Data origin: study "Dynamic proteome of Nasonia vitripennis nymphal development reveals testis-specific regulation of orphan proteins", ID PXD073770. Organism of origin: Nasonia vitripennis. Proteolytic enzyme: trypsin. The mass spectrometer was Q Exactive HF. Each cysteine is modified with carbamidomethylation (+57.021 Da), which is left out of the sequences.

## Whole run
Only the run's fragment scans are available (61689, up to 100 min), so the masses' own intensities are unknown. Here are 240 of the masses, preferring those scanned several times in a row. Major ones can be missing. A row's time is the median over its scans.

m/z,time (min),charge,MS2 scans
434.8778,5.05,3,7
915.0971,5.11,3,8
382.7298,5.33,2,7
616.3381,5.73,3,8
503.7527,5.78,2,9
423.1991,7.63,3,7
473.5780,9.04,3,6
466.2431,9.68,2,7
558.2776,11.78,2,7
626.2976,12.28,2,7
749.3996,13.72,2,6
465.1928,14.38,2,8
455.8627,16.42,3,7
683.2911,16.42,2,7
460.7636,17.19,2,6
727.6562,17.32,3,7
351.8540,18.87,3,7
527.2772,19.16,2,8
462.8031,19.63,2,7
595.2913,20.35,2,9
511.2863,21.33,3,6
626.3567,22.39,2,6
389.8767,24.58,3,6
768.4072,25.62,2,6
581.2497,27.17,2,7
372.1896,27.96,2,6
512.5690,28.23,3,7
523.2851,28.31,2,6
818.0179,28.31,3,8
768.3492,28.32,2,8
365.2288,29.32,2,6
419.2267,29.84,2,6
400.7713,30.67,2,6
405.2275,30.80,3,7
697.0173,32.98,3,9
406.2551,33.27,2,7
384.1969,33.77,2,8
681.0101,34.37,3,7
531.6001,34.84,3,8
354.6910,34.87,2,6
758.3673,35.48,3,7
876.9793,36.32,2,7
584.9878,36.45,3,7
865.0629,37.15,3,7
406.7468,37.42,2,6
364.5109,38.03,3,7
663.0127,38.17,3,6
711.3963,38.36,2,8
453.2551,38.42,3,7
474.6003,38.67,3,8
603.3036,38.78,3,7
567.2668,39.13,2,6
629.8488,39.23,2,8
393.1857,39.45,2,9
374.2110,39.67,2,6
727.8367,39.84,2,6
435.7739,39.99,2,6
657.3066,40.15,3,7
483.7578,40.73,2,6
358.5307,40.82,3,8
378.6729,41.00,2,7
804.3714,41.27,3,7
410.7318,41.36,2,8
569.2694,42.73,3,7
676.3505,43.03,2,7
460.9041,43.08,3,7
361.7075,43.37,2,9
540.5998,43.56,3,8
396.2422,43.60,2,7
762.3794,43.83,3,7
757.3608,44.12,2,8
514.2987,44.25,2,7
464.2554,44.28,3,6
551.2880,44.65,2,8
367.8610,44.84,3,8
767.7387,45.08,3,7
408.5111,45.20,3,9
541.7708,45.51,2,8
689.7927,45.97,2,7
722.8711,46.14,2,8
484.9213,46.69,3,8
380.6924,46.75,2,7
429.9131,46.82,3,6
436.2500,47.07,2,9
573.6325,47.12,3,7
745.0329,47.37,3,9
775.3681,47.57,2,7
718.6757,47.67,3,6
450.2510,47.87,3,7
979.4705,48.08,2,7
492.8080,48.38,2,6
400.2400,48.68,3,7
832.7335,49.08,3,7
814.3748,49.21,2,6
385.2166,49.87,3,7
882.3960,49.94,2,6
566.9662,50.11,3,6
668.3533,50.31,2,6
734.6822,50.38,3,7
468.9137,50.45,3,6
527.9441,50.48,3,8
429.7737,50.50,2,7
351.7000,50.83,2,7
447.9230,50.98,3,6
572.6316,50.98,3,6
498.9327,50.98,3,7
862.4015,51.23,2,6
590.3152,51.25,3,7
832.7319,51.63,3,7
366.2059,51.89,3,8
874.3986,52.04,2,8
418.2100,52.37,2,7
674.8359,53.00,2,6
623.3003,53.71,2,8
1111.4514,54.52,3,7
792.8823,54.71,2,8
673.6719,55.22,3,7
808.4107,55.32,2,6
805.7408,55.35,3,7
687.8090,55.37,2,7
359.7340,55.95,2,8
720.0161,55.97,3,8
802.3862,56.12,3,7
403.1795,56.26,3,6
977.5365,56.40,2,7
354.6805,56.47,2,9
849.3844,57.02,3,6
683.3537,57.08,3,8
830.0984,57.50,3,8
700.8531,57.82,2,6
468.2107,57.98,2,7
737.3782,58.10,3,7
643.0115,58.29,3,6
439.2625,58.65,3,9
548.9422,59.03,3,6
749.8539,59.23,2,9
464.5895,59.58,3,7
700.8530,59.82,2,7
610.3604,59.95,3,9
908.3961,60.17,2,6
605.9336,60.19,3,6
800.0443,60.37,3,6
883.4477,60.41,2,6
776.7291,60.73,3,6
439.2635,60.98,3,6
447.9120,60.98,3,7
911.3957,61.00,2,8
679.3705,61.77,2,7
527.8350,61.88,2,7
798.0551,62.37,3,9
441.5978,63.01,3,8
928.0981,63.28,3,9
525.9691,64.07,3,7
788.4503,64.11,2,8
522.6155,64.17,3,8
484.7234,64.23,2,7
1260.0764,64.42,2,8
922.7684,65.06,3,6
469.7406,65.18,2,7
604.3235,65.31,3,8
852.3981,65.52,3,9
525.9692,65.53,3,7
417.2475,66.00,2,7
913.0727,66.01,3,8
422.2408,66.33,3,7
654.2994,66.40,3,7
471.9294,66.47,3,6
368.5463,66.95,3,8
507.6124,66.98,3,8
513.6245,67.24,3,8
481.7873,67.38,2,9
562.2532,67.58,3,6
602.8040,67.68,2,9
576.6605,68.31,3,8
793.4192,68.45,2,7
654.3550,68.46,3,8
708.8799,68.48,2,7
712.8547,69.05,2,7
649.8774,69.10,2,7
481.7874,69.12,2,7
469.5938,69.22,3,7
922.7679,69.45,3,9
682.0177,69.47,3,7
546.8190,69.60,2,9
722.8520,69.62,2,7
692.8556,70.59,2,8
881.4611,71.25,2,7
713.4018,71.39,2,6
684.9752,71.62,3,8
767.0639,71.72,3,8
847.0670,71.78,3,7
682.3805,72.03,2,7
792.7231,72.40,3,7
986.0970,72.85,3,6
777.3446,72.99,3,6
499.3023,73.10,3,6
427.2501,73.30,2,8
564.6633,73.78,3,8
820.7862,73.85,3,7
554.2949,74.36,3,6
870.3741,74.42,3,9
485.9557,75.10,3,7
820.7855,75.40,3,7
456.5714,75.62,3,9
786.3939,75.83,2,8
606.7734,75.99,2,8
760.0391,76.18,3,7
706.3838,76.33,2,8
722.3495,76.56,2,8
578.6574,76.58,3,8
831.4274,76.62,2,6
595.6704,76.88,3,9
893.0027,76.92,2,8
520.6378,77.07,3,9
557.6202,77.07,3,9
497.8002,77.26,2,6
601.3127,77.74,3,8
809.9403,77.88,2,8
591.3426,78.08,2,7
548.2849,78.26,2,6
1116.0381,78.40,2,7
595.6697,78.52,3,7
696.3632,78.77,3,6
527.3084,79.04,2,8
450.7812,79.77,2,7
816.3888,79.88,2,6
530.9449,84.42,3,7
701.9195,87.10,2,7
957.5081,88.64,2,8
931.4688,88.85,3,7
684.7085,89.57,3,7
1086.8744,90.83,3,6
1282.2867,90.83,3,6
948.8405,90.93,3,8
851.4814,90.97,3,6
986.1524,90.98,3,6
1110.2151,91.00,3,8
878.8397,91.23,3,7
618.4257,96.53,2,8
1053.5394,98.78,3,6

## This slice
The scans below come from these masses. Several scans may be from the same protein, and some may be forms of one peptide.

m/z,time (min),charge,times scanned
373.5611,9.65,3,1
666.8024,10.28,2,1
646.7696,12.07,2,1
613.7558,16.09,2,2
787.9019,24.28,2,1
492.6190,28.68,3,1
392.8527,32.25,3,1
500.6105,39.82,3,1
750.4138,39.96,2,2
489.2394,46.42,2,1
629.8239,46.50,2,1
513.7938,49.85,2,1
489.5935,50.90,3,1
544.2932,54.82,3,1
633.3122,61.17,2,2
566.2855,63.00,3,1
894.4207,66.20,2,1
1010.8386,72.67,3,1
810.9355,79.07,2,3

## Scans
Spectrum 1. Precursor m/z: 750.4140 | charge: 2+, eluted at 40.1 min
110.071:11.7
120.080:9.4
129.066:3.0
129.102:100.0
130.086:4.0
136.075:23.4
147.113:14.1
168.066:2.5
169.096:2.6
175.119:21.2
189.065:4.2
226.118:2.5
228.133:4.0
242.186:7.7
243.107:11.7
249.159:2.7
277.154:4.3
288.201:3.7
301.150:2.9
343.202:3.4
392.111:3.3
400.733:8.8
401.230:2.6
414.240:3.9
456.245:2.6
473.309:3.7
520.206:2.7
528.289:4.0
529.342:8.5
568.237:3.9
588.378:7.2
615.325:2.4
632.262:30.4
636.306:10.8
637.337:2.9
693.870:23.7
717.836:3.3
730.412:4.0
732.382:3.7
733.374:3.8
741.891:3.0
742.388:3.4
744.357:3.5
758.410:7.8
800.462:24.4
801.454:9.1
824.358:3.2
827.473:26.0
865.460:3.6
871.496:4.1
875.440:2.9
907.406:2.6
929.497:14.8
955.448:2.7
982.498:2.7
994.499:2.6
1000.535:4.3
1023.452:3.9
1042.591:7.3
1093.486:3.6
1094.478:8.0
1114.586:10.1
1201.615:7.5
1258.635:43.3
Annotated peaks: y_1 175.119, y_2 288.201, y_4 529.342, y_6 758.410, y_7 871.496, y_8 1000.535, y_9 1114.586, y_10 1201.615, y_11 1258.635, y_12²⁺ 693.870, b_2 242.186, p-NH3²⁺ 741.891, p-NH3²⁺ isotope 742.388
Possible sequences:
  LKGSNELNDQLLR	99%
From: Aromatic-L-amino-acid decarboxylase (100119990, A0A7M7G4B6)

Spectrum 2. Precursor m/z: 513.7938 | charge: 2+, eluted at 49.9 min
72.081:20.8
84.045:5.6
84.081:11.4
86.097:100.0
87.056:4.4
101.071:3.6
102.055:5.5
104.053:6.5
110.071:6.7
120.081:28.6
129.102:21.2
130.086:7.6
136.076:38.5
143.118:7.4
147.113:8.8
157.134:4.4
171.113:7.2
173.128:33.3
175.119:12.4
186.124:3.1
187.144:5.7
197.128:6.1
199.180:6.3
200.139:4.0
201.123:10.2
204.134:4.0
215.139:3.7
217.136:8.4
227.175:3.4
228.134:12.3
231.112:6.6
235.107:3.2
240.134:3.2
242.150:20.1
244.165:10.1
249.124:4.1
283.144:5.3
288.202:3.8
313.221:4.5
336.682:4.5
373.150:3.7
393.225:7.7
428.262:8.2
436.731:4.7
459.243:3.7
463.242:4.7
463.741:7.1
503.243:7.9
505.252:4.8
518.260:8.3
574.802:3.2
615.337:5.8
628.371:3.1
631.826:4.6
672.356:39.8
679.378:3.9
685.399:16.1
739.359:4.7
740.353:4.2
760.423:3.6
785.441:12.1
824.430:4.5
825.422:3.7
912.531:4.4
Annotated peaks: y_1 175.119, y_3 459.243, y_5 615.337, y_6 672.356, y_6²⁺ 336.682, y_7 785.441, y_7²⁺ 393.225, b_3 242.150, a_2 101.071, internal GL-CO 143.118, internal GL 171.113, internal LL-CO 199.180, internal LL 227.175, internal LGG 228.134, immonium V 72.081, immonium L/I 86.097, immonium H 110.071, immonium F 120.081
Possible sequences:
  AGLLGGVHFR	99%
From: Aromatic-L-amino-acid decarboxylase (100119990, A0A7M7G4B6)

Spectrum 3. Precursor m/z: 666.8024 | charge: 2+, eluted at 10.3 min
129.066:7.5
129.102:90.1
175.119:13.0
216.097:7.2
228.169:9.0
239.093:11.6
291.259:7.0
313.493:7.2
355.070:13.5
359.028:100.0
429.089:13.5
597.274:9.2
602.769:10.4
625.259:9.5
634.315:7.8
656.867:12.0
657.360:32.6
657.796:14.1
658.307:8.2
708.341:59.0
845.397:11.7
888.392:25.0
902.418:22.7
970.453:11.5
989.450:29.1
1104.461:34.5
Annotated peaks: y_1 175.119, y_7 708.341, y_8 845.397, y_9 902.418, y_10 989.450, y_12²⁺ 602.769, b_2 129.066, b_3 216.097, b_7 625.259, a_7 597.274, p-H2O²⁺ 657.796
Possible sequences:
  GASQSGHGGFGNTR	90%
From: Calponin-homology (CH) domain-containing protein (100123614, A0A7M7H0R3)

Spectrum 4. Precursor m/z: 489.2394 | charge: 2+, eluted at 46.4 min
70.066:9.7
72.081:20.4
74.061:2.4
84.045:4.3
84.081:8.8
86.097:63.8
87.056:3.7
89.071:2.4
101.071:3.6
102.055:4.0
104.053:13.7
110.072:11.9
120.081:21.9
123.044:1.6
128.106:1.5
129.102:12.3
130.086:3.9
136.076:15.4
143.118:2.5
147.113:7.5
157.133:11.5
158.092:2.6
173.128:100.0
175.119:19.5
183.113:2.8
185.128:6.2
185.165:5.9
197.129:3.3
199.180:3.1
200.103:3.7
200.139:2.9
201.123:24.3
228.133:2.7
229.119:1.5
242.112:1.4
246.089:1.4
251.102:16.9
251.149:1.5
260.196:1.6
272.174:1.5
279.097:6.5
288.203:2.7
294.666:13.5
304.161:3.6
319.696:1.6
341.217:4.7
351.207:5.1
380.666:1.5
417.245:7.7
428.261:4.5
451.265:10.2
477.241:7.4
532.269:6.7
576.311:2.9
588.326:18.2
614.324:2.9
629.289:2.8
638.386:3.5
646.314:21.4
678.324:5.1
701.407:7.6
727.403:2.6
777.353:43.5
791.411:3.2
Annotated peaks: y_1 175.119, y_2 304.161, y_3 417.245, y_4 532.269, y_5 646.314, y_6 777.353, b_2 201.123, y_1-NH3 158.092, y_5-NH3 629.289, y_6-NH3²⁺ 380.666, b_2-H2O 183.113, a_2 173.128, internal DL 229.119, internal MN 246.089, immonium E-H2O 84.045, immonium L/I 86.097, immonium N 87.056, immonium E 102.055, immonium M 104.053
Possible sequences:
  SIMNDLER	99%
From: Aromatic-L-amino-acid decarboxylase (100119990, A0A7M7G4B6)

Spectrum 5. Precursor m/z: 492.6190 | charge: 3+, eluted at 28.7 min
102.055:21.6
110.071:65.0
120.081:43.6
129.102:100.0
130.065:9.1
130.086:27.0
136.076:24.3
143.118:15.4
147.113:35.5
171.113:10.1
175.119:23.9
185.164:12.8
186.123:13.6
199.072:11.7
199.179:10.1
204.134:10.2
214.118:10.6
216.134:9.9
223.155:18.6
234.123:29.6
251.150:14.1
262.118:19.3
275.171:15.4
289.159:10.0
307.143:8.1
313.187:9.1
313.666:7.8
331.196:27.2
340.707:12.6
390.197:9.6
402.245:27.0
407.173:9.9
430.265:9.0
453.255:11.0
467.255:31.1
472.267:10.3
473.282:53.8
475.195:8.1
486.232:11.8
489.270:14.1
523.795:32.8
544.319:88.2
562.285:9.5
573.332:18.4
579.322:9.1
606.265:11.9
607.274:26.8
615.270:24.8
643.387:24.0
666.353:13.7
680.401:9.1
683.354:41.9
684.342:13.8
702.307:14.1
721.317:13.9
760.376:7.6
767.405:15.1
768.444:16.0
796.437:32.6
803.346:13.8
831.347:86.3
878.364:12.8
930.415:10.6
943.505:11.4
Annotated peaks: y_1 147.113, y_3 331.196, y_4 430.265, y_6 680.401, y_6²⁺ 340.707, b_7 683.354, b_8 796.437, b_9²⁺ 467.255, b_10²⁺ 523.795, b_11²⁺ 573.332, y_1-H2O 129.102, y_1-NH3 130.086, y_2-H2O 216.134, y_3-H2O 313.187, a_8 768.444, immonium H 110.071
Possible sequences:
  RINGAGNIHLVPSK	90%
From: Aromatic-L-amino-acid decarboxylase (100119990, A0A7M7G4B6)
Likely co-fragmented peptide: REEAESEVAALNR/3 at m/z 491.91, with y_1 175.119, y_2 289.159, y_3 402.245, y_4 473.282, b_4 486.232, y_5 544.319, b_5 615.270, y_6 643.387, b_6 702.307, b_7 831.347, b_8 930.415

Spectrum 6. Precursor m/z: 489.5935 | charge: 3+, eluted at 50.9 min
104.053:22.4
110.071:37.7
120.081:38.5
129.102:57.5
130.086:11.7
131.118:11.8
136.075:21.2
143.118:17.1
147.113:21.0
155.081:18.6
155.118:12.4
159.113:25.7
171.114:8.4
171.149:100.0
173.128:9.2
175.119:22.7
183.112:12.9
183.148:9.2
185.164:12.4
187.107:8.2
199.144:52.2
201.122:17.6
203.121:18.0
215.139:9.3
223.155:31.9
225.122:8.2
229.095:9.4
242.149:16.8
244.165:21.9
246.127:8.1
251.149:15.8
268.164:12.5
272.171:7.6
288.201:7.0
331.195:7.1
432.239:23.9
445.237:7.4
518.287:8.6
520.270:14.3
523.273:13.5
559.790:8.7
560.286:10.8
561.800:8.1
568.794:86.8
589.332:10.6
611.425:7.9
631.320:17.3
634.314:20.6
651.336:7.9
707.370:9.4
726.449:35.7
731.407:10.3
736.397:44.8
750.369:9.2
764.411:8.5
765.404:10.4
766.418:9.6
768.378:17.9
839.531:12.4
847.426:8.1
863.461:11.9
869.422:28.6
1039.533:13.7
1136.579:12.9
Annotated peaks: y_1 147.113, y_2 244.165, y_3 331.195, y_4 445.237, y_5 631.320, y_6 768.378, y_7 869.422, y_9 1039.533, y_9²⁺ 520.270, y_10 1136.579, y_10²⁺ 568.794, y_11²⁺ 634.314, b_2 199.144, y_1-H2O 129.102, y_1-NH3 130.086, y_6-H2O 750.369, y_10-H2O²⁺ 559.790, y_10-NH3²⁺ 560.286, a_2 171.149, internal GI-CO 143.118, internal PG 155.081, internal GI 171.114, internal IT 215.139, internal PGI 268.164, immonium M 104.053, immonium H 110.071
Possible sequences:
  VVMPGITHWNSPK via the M+1 peak	99%
From: Aromatic-L-amino-acid decarboxylase (100119990, A0A7M7G4B6)

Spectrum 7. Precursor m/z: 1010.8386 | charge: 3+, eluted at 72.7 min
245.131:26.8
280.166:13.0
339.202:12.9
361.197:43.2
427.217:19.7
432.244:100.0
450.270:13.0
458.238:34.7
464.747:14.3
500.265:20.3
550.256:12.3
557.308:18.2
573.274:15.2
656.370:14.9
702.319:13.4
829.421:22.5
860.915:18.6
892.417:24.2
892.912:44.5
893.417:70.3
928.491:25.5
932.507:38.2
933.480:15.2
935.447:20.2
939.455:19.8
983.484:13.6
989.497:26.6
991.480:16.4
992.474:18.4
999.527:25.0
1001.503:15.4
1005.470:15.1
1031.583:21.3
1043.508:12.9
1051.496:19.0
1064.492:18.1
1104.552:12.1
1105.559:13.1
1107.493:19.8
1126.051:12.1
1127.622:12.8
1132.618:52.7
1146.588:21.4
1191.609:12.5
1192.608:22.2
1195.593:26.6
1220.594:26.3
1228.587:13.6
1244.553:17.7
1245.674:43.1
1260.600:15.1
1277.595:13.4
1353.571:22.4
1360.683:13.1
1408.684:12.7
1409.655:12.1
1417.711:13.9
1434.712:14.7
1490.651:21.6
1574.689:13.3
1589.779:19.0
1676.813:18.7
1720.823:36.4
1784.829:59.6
Annotated peaks: y_2 361.197, y_5 702.319, y_8 1064.492, y_12 1490.651, y_20²⁺ 1195.593, y_24²⁺ 1408.684, y_24³⁺ 939.455
Possible sequences:
  VLPTVEPGYMKPLLPEEAPQHPEDWR via the M+2 peak	60%
From: Aromatic-L-amino-acid decarboxylase (100119990, A0A7M7G4B6), if the peptide is right

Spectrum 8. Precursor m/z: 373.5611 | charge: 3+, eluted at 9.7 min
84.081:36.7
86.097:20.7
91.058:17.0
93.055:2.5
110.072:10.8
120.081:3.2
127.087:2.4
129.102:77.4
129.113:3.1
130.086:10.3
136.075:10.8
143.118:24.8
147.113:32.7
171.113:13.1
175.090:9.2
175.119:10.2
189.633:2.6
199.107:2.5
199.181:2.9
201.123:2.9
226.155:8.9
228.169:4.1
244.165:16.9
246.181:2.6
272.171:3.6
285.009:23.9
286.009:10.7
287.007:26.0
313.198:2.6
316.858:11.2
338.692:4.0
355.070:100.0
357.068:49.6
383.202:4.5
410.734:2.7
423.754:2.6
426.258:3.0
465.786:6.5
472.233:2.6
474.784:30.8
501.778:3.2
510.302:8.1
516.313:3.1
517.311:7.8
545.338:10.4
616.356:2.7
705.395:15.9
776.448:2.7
Annotated peaks: y_1 147.113, y_2 244.165, y_7²⁺ 426.258, y_8²⁺ 474.784, y_8³⁺ 316.858, y_9²⁺ 510.302, b_2 171.113, y_1-H2O 129.102, y_1-NH3 130.086, y_2-H2O 226.155, a_2 143.118, internal PER 383.202, immonium K-NH3 84.081, immonium R 129.113
Possible sequences:
  VAPERPPKPK	99%
From: Multivesicular body subunit 12A (100116582, A0A7M7Q0E4)

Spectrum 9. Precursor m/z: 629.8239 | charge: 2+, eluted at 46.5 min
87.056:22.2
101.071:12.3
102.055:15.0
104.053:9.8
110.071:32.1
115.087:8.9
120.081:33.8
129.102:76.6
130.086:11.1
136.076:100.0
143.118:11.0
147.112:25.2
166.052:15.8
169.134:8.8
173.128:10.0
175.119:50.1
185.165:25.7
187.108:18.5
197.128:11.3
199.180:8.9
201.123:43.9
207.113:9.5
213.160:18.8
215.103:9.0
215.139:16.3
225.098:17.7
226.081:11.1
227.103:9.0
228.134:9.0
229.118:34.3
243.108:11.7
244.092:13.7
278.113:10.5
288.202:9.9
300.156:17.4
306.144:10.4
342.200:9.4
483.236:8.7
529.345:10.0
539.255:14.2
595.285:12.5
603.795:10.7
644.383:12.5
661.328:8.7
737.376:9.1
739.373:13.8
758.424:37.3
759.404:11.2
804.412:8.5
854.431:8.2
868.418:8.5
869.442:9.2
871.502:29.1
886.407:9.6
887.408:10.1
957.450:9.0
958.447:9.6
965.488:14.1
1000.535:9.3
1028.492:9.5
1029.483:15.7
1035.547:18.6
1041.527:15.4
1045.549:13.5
Compared with scan 1, this peptide measures about 241.18 Da lighter. Shared peaks include that scan's y_1, y_2, y_4, y_6, y_7 and y_8.
Annotated peaks: y_1 175.119, y_2 288.202, y_4 529.345, y_5 644.383, y_6 758.424, y_7 871.502, y_8 1000.535, immonium N 87.056, immonium Q 101.071, immonium E 102.055
Possible sequences:
  GSNELNDQLLR	90%
From: Aromatic-L-amino-acid decarboxylase (100119990, A0A7M7G4B6)
Likely co-fragmented peptide: DIAAQYTTMSR/2 at m/z 628.80, with b_2 229.118, b_3 300.156, y_5 595.285, y_7 886.407, y_8 957.450

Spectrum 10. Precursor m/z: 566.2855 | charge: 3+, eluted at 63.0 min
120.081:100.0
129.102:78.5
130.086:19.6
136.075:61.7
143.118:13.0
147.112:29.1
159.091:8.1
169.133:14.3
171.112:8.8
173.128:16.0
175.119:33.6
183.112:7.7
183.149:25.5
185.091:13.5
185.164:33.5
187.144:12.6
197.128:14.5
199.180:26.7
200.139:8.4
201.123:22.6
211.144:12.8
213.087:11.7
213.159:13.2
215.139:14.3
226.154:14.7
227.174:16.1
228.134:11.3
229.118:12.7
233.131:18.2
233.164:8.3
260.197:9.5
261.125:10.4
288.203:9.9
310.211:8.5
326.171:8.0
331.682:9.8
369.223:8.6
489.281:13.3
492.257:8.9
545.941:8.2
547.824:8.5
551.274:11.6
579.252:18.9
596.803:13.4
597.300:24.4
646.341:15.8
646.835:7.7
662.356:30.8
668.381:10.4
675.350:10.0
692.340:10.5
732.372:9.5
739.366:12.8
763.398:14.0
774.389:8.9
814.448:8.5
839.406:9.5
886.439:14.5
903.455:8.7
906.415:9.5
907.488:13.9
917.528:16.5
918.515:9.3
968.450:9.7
Annotated peaks: y_1 147.112, y_6 579.252, y_7 692.340, y_8 839.406, y_9 968.450, y_11²⁺ 597.300, b_2 261.125, y_1-H2O 129.102, y_1-NH3 130.086, b_2-CH4SO 197.128, b_3-CH4SO 326.171, a_2 233.131, immonium F 120.081
Possible sequences:
  M(ox)LELPKEFLACSGGK via the M+1 peak	99%
From: Aromatic-L-amino-acid decarboxylase (100119990, A0A7M7G4B6)

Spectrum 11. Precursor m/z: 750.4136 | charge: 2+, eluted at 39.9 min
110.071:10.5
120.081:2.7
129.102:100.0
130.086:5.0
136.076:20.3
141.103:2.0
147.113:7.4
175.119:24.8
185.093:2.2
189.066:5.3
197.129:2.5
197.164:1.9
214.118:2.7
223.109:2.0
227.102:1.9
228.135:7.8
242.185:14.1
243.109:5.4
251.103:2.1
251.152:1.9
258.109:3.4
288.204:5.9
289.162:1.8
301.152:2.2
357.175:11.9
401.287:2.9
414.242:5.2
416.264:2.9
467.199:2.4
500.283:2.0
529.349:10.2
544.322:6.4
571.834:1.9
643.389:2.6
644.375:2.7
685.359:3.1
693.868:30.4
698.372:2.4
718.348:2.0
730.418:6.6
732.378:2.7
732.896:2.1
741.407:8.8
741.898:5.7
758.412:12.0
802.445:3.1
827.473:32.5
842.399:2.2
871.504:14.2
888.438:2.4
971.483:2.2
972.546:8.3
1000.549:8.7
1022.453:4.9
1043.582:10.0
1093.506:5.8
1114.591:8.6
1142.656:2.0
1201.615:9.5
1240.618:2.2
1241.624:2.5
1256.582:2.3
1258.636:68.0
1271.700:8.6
Same precursor as scan 1 and at about the same time. Shared peaks include that scan's y_4, y_6, y_7, y_8, y_9, y_10, y_11 and y_12²⁺.
Annotated peaks: y_1 175.119, y_2 288.204, y_3 401.287, y_4 529.349, y_5 644.375, y_6 758.412, y_7 871.504, y_8 1000.549, y_9 1114.591, y_10 1201.615, y_11 1258.636, y_12²⁺ 693.868, b_2 242.185, b_5 500.283, b_9 971.483, y_11-H2O 1240.618, y_11-NH3 1241.624, y_12-NH3²⁺ 685.359, p-H2O²⁺ 741.407, p-NH3²⁺ 741.898, internal LN 228.135, internal NEL 357.175
Possible sequences:
  LKGSNELNDQLLR	99%
From: Aromatic-L-amino-acid decarboxylase (100119990, A0A7M7G4B6)

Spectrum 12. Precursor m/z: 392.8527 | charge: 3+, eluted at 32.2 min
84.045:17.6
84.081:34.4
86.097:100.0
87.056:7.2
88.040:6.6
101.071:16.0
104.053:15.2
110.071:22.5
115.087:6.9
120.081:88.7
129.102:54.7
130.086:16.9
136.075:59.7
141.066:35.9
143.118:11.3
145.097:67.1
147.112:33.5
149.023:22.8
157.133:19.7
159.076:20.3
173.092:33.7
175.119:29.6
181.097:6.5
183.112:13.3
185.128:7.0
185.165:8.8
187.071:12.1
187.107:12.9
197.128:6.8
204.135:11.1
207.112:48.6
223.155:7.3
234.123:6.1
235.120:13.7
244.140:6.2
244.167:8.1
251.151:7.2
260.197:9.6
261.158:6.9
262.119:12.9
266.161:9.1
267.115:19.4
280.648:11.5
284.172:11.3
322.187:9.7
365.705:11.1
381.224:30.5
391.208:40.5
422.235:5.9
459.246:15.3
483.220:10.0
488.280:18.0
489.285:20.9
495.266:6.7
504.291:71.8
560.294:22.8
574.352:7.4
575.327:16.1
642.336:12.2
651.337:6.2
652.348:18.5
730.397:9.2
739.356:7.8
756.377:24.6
Annotated peaks: y_1 147.112, y_2 284.172, y_3 381.224, y_4 495.266, y_5 642.336, y_6 756.377, b_2 187.071, y_1-H2O 129.102, y_1-NH3 130.086, y_2-H2O 266.161, y_6-NH3 739.356, a_2 159.076, immonium K-NH3 84.081, immonium N 87.056, immonium D 88.040, immonium H 110.071, immonium F 120.081
Possible sequences:
  ADSFNFNPHK	99%
From: Aromatic-L-amino-acid decarboxylase (100119990, A0A7M7G4B6)

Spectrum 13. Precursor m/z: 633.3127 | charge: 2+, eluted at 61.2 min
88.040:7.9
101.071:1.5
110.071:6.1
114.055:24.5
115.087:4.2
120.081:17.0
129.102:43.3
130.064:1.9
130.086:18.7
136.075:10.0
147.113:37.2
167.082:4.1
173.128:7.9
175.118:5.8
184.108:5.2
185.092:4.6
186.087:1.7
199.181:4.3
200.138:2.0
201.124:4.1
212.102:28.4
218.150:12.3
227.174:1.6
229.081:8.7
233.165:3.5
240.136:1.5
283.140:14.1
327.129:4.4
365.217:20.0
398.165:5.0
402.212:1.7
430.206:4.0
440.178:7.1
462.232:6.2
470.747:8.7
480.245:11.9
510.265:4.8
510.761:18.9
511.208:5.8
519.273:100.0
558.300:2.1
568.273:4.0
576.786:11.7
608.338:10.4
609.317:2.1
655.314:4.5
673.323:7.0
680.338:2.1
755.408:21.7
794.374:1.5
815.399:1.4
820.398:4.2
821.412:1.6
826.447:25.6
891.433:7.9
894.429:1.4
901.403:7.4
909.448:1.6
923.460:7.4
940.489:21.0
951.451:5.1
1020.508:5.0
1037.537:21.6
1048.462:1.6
Annotated peaks: y_1 147.113, y_2 218.150, y_3 365.217, y_4 480.245, y_5 608.338, y_6 755.408, y_7 826.447, y_8 940.489, y_8²⁺ 470.747, y_9 1037.537, y_9²⁺ 519.273, y_10²⁺ 576.786, b_1 114.055, b_2 229.081, b_4 440.178, b_5 511.208, b_8 901.403, b_9 1048.462, y_1-H2O 129.102, y_1-NH3 130.086, y_2-H2O 200.138, y_2-NH3 201.124, y_4-H2O 462.232, y_8-NH3 923.460, y_9-NH3 1020.508, y_9-H2O²⁺ 510.265, y_9-NH3²⁺ 510.761, y_10-NH3²⁺ 568.273, internal PN-CO 184.108, internal NA 186.087, internal PN 212.102, internal PNA 283.140, internal DPN 327.129, internal DPNA 398.165, internal PNAF 430.206, internal PNAFK 558.300, immonium D 88.040, immonium F 120.081
Possible sequences:
  (ac)-ADPNAFKDFAK	99%
From: Aromatic-L-amino-acid decarboxylase (100119990, A0A7M7G4B6)

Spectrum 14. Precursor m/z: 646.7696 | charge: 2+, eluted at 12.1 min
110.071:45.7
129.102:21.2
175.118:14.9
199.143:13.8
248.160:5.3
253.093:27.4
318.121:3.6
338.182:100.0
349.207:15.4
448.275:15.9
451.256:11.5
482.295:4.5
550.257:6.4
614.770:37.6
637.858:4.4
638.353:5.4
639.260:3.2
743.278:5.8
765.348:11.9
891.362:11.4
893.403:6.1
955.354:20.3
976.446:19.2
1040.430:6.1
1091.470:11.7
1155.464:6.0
Annotated peaks: y_1 175.118, y_2 338.182, y_4 550.257, y_7 765.348, y_8 893.403, y_9 1040.430, y_10 1155.464, b_2 253.093, b_7 743.278, b_9 955.354, y_9-CH4SO 976.446, y_10-CH4SO 1091.470, p-CH4SO²⁺ 614.770, immonium H 110.071
Possible sequences:
  HDM(ox)QGSAPDYR	99%
From: Aromatic-L-amino-acid decarboxylase (100119990, A0A7M7G4B6)

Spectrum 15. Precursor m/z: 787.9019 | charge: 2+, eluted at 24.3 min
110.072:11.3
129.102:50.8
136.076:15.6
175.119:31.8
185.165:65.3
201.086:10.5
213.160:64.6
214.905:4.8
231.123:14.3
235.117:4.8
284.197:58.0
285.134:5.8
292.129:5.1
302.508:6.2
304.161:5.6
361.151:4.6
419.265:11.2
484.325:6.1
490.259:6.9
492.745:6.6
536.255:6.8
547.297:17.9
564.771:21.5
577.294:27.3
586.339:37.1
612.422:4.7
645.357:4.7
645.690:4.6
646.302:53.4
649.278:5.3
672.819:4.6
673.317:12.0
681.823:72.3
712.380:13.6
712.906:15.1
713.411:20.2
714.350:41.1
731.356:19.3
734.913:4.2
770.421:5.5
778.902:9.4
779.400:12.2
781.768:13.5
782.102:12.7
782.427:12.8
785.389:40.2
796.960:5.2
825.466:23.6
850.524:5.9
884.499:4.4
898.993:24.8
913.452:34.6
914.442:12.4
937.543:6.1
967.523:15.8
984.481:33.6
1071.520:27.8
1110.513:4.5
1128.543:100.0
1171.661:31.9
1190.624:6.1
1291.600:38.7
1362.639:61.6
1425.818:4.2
Annotated peaks: y_1 175.119, y_2 304.161, y_4 490.259, y_5 577.294, y_6 714.350, y_7 785.389, y_8 913.452, y_9 984.481, y_9²⁺ 492.745, y_10 1071.520, y_10²⁺ 536.255, y_11 1128.543, y_11²⁺ 564.771, y_12 1291.600, y_12²⁺ 646.302, y_13 1362.639, y_13²⁺ 681.823, y_14²⁺ 731.356, b_2 213.160, b_3 284.197, y_11-H2O 1110.513, y_13-H2O²⁺ 672.819, y_13-NH3²⁺ 673.317, a_2 185.165, p-H2O²⁺ 778.902, internal AYG 292.129, immonium H 110.072, immonium Y 136.076, p-H2O²⁺ isotope 779.400
Possible sequences:
  LVAYGSAQAHSSVER	99%
From: Aromatic-L-amino-acid decarboxylase (100119990, A0A7M7G4B6)

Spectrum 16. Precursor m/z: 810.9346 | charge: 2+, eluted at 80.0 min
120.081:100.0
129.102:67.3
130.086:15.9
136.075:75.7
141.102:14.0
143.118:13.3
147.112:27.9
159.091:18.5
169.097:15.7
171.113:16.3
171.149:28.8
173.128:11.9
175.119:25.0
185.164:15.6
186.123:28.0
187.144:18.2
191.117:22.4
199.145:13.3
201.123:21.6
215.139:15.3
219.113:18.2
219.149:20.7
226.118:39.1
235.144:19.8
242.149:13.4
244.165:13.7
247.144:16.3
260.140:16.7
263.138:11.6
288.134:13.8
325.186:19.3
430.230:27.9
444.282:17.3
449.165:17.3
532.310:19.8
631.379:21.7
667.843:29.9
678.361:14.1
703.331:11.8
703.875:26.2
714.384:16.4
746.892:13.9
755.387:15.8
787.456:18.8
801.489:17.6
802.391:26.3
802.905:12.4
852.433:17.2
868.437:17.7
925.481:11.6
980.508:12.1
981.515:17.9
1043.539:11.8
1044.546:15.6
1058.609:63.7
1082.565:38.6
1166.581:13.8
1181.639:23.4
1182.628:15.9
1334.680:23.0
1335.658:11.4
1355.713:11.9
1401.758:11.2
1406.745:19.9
Annotated peaks: y_1 175.119, y_7 868.437, y_8 981.515, y_9 1082.565, y_10 1181.639, y_12 1406.745, y_12²⁺ 703.875, a_2 186.123, immonium Y 136.075
Possible sequences:
  NVPQVTLCLYSLGR via the M+1 peak	90%
From: Calponin-homology (CH) domain-containing protein (100123614, A0A7M7H0R3)

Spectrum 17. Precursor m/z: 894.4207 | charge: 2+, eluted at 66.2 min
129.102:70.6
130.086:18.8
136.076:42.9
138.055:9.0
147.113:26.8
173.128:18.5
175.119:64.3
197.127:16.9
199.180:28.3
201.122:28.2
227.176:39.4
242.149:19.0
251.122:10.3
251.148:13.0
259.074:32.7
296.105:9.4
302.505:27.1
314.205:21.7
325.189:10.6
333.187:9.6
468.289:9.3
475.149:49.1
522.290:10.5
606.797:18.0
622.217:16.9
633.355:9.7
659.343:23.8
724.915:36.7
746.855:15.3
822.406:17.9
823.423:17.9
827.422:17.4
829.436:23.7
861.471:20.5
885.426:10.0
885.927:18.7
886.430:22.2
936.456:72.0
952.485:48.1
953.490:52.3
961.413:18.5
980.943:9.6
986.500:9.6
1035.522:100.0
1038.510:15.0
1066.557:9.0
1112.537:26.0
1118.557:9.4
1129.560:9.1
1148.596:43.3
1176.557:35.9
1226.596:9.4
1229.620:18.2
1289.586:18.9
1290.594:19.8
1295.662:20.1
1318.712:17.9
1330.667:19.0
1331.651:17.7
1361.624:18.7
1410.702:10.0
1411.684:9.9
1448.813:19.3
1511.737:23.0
Annotated peaks: y_1 175.119, y_5 659.343, y_6 822.406, y_7 936.456, y_8 1035.522, y_9 1148.596, y_10 1295.662, y_11 1410.702, y_12 1511.737, b_2-H2O 259.074, b_4-H2O 475.149, b_5-H2O 622.217, p-H2O²⁺ 885.426, immonium Y 136.076, p-H2O²⁺ isotope 885.927, p-H2O²⁺ 2nd isotope 886.430
Possible sequences:
  EM(ox)TDFIVNYQENIR	99%
From: Aromatic-L-amino-acid decarboxylase (100119990, A0A7M7G4B6)

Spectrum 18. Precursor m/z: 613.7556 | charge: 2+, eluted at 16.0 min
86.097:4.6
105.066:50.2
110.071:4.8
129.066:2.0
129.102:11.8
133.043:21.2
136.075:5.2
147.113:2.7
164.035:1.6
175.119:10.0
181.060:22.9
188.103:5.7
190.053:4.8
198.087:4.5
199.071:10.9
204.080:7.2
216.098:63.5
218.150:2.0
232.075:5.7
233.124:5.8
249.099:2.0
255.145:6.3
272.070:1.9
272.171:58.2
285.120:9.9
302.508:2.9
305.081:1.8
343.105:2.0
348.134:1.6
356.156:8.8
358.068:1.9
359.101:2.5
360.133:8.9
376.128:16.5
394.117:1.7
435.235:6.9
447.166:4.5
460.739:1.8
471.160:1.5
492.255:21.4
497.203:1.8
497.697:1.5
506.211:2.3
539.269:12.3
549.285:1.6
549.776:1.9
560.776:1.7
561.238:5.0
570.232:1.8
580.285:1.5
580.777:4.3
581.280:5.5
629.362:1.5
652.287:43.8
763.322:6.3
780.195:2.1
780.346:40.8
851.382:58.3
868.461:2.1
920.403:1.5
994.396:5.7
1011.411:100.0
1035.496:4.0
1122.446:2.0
Annotated peaks: y_1 175.119, y_2 272.171, y_3 435.235, y_4 492.255, y_5 652.287, y_6 780.346, y_7 851.382, y_8 1011.411, y_8²⁺ 506.211, b_2 216.098, b_3 376.128, b_4 447.166, y_2-NH3 255.145, y_6-NH3 763.322, y_8-NH3²⁺ 497.697, y_9-NH3 1122.446, b_2-H2O 198.087, b_2-NH3 199.071, b_3-NH3 359.101, a_2 188.103, a_3 348.134, internal CA-CO 204.080, internal CA 232.075, internal QCA 360.133, immonium C(cam) 133.043, immonium Y 136.075
Possible sequences:
  SQCAQCGYPR	99%
From: Ribosomal protein L37 (100119072, A0A7M7G6C2)

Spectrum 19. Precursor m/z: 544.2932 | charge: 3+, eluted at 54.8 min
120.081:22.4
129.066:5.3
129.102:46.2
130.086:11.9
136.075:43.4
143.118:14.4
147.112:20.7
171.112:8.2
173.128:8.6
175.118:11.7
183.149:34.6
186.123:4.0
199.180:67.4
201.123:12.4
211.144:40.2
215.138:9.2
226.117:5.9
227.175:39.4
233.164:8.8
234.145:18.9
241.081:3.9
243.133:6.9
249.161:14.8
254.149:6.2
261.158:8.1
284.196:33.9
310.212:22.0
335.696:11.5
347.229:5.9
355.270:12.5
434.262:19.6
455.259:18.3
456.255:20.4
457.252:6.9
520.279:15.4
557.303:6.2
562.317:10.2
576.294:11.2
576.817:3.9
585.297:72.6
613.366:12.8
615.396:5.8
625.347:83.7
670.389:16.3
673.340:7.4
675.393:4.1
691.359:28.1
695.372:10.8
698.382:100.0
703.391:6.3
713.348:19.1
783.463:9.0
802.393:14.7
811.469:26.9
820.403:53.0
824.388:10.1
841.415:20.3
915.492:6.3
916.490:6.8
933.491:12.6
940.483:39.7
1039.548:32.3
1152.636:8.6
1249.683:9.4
Annotated peaks: y_1 147.112, y_2 234.145, y_3 347.229, y_4 434.262, y_5 562.317, y_6 691.359, y_7 820.403, y_8 933.491, b_4 456.255, b_5 585.297, b_6 698.382, b_7 811.469, y_1-H2O 129.102, y_1-NH3 130.086, y_7-H2O 802.393, a_5 557.303, a_6 670.389
Possible sequences:
  LRADELLEEQSLSK	99%
From: Aromatic-L-amino-acid decarboxylase (100119990, A0A7M7G4B6)

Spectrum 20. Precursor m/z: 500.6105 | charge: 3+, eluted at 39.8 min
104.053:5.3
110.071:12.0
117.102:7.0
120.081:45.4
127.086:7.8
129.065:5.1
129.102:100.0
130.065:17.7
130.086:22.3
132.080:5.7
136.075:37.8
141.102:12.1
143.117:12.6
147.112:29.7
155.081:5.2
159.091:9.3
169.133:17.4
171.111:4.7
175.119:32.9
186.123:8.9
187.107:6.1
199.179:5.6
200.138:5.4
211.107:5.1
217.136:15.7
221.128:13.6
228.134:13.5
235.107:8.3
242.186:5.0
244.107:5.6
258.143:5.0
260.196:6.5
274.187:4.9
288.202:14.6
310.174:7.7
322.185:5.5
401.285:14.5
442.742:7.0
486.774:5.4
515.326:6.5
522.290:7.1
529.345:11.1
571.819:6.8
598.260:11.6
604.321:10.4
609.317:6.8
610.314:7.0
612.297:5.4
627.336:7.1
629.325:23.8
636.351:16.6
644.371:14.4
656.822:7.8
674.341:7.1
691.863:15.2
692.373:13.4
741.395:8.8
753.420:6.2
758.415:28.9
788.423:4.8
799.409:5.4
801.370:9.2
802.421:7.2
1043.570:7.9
Same neutral mass as scan 11, at another charge and at about the same time. The peaks in common include scan 11's b_2, y_1, y_2, y_3, y_4, y_5 and y_6.
Annotated peaks: y_1 175.119, y_2 288.202, y_3 401.285, y_4 529.345, y_5 644.371, y_6 758.415, b_2 242.186, b_6 629.325, b_3-H2O²⁺ 141.102, b_6-NH3 612.297
Possible sequences:
  LKGSNELNDQLLR	99%
From: Aromatic-L-amino-acid decarboxylase (100119990, A0A7M7G4B6)

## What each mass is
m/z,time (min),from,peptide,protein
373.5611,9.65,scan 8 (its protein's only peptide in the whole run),VAPERPPKPK,Multivesicular body subunit 12A (A0A7M7Q0E4) (rests on one peptide)
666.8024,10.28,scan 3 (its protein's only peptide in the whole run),GASQSGHGGFGNTR,Calponin-homology (CH) domain-containing protein (A0A7M7H0R3) (rests on one peptide)
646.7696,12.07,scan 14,HDM(ox)QGSAPDYR,Aromatic-L-amino-acid decarboxylase (A0A7M7G4B6)
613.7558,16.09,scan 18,SQCAQCGYPR,Ribosomal protein L37 (A0A7M7G6C2)
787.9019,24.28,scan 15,LVAYGSAQAHSSVER,Aromatic-L-amino-acid decarboxylase (A0A7M7G4B6)
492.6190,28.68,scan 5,RINGAGNIHLVPSK,Aromatic-L-amino-acid decarboxylase (A0A7M7G4B6)
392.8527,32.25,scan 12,ADSFNFNPHK,Aromatic-L-amino-acid decarboxylase (A0A7M7G4B6)
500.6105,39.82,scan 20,LKGSNELNDQLLR,Aromatic-L-amino-acid decarboxylase (A0A7M7G4B6)
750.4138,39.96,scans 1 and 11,LKGSNELNDQLLR,Aromatic-L-amino-acid decarboxylase (A0A7M7G4B6)
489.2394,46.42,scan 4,SIMNDLER,Aromatic-L-amino-acid decarboxylase (A0A7M7G4B6)
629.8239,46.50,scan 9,GSNELNDQLLR,Aromatic-L-amino-acid decarboxylase (A0A7M7G4B6)
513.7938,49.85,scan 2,AGLLGGVHFR,Aromatic-L-amino-acid decarboxylase (A0A7M7G4B6)
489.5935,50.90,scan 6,VVMPGITHWNSPK via the M+1 peak,Aromatic-L-amino-acid decarboxylase (A0A7M7G4B6)
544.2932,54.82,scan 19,LRADELLEEQSLSK,Aromatic-L-amino-acid decarboxylase (A0A7M7G4B6)
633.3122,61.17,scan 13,(ac)-ADPNAFKDFAK,Aromatic-L-amino-acid decarboxylase (A0A7M7G4B6)
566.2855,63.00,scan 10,M(ox)LELPKEFLACSGGK via the M+1 peak,Aromatic-L-amino-acid decarboxylase (A0A7M7G4B6)
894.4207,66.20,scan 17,EM(ox)TDFIVNYQENIR,Aromatic-L-amino-acid decarboxylase (A0A7M7G4B6)
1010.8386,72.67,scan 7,VLPTVEPGYMKPLLPEEAPQHPEDWR via the M+2 peak (uncertain),"Aromatic-L-amino-acid decarboxylase (A0A7M7G4B6), if the peptide is right"
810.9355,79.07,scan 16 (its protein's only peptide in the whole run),NVPQVTLCLYSLGR via the M+1 peak,Calponin-homology (CH) domain-containing protein (A0A7M7H0R3) (rests on one peptide)

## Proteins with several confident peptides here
- Scans 1, 2, 4, 5, 6, 9, 10, 11, 12, 13, 14, 15, 17, 19 and 20: 13 peptides of Aromatic-L-amino-acid decarboxylase (100119990, A0A7M7G4B6). These scans cover residues 2-26, 56-76, 126-140, 184-208, 295-304, 336-346, 412-438 and 468-481 of its 481 residues. Scan 7 may belong here too.
- Scans 3 and 16: 2 peptides of Calponin-homology (CH) domain-containing protein (100123614, A0A7M7H0R3). These scans cover residues 95-108 and 154-167 of its 169 residues.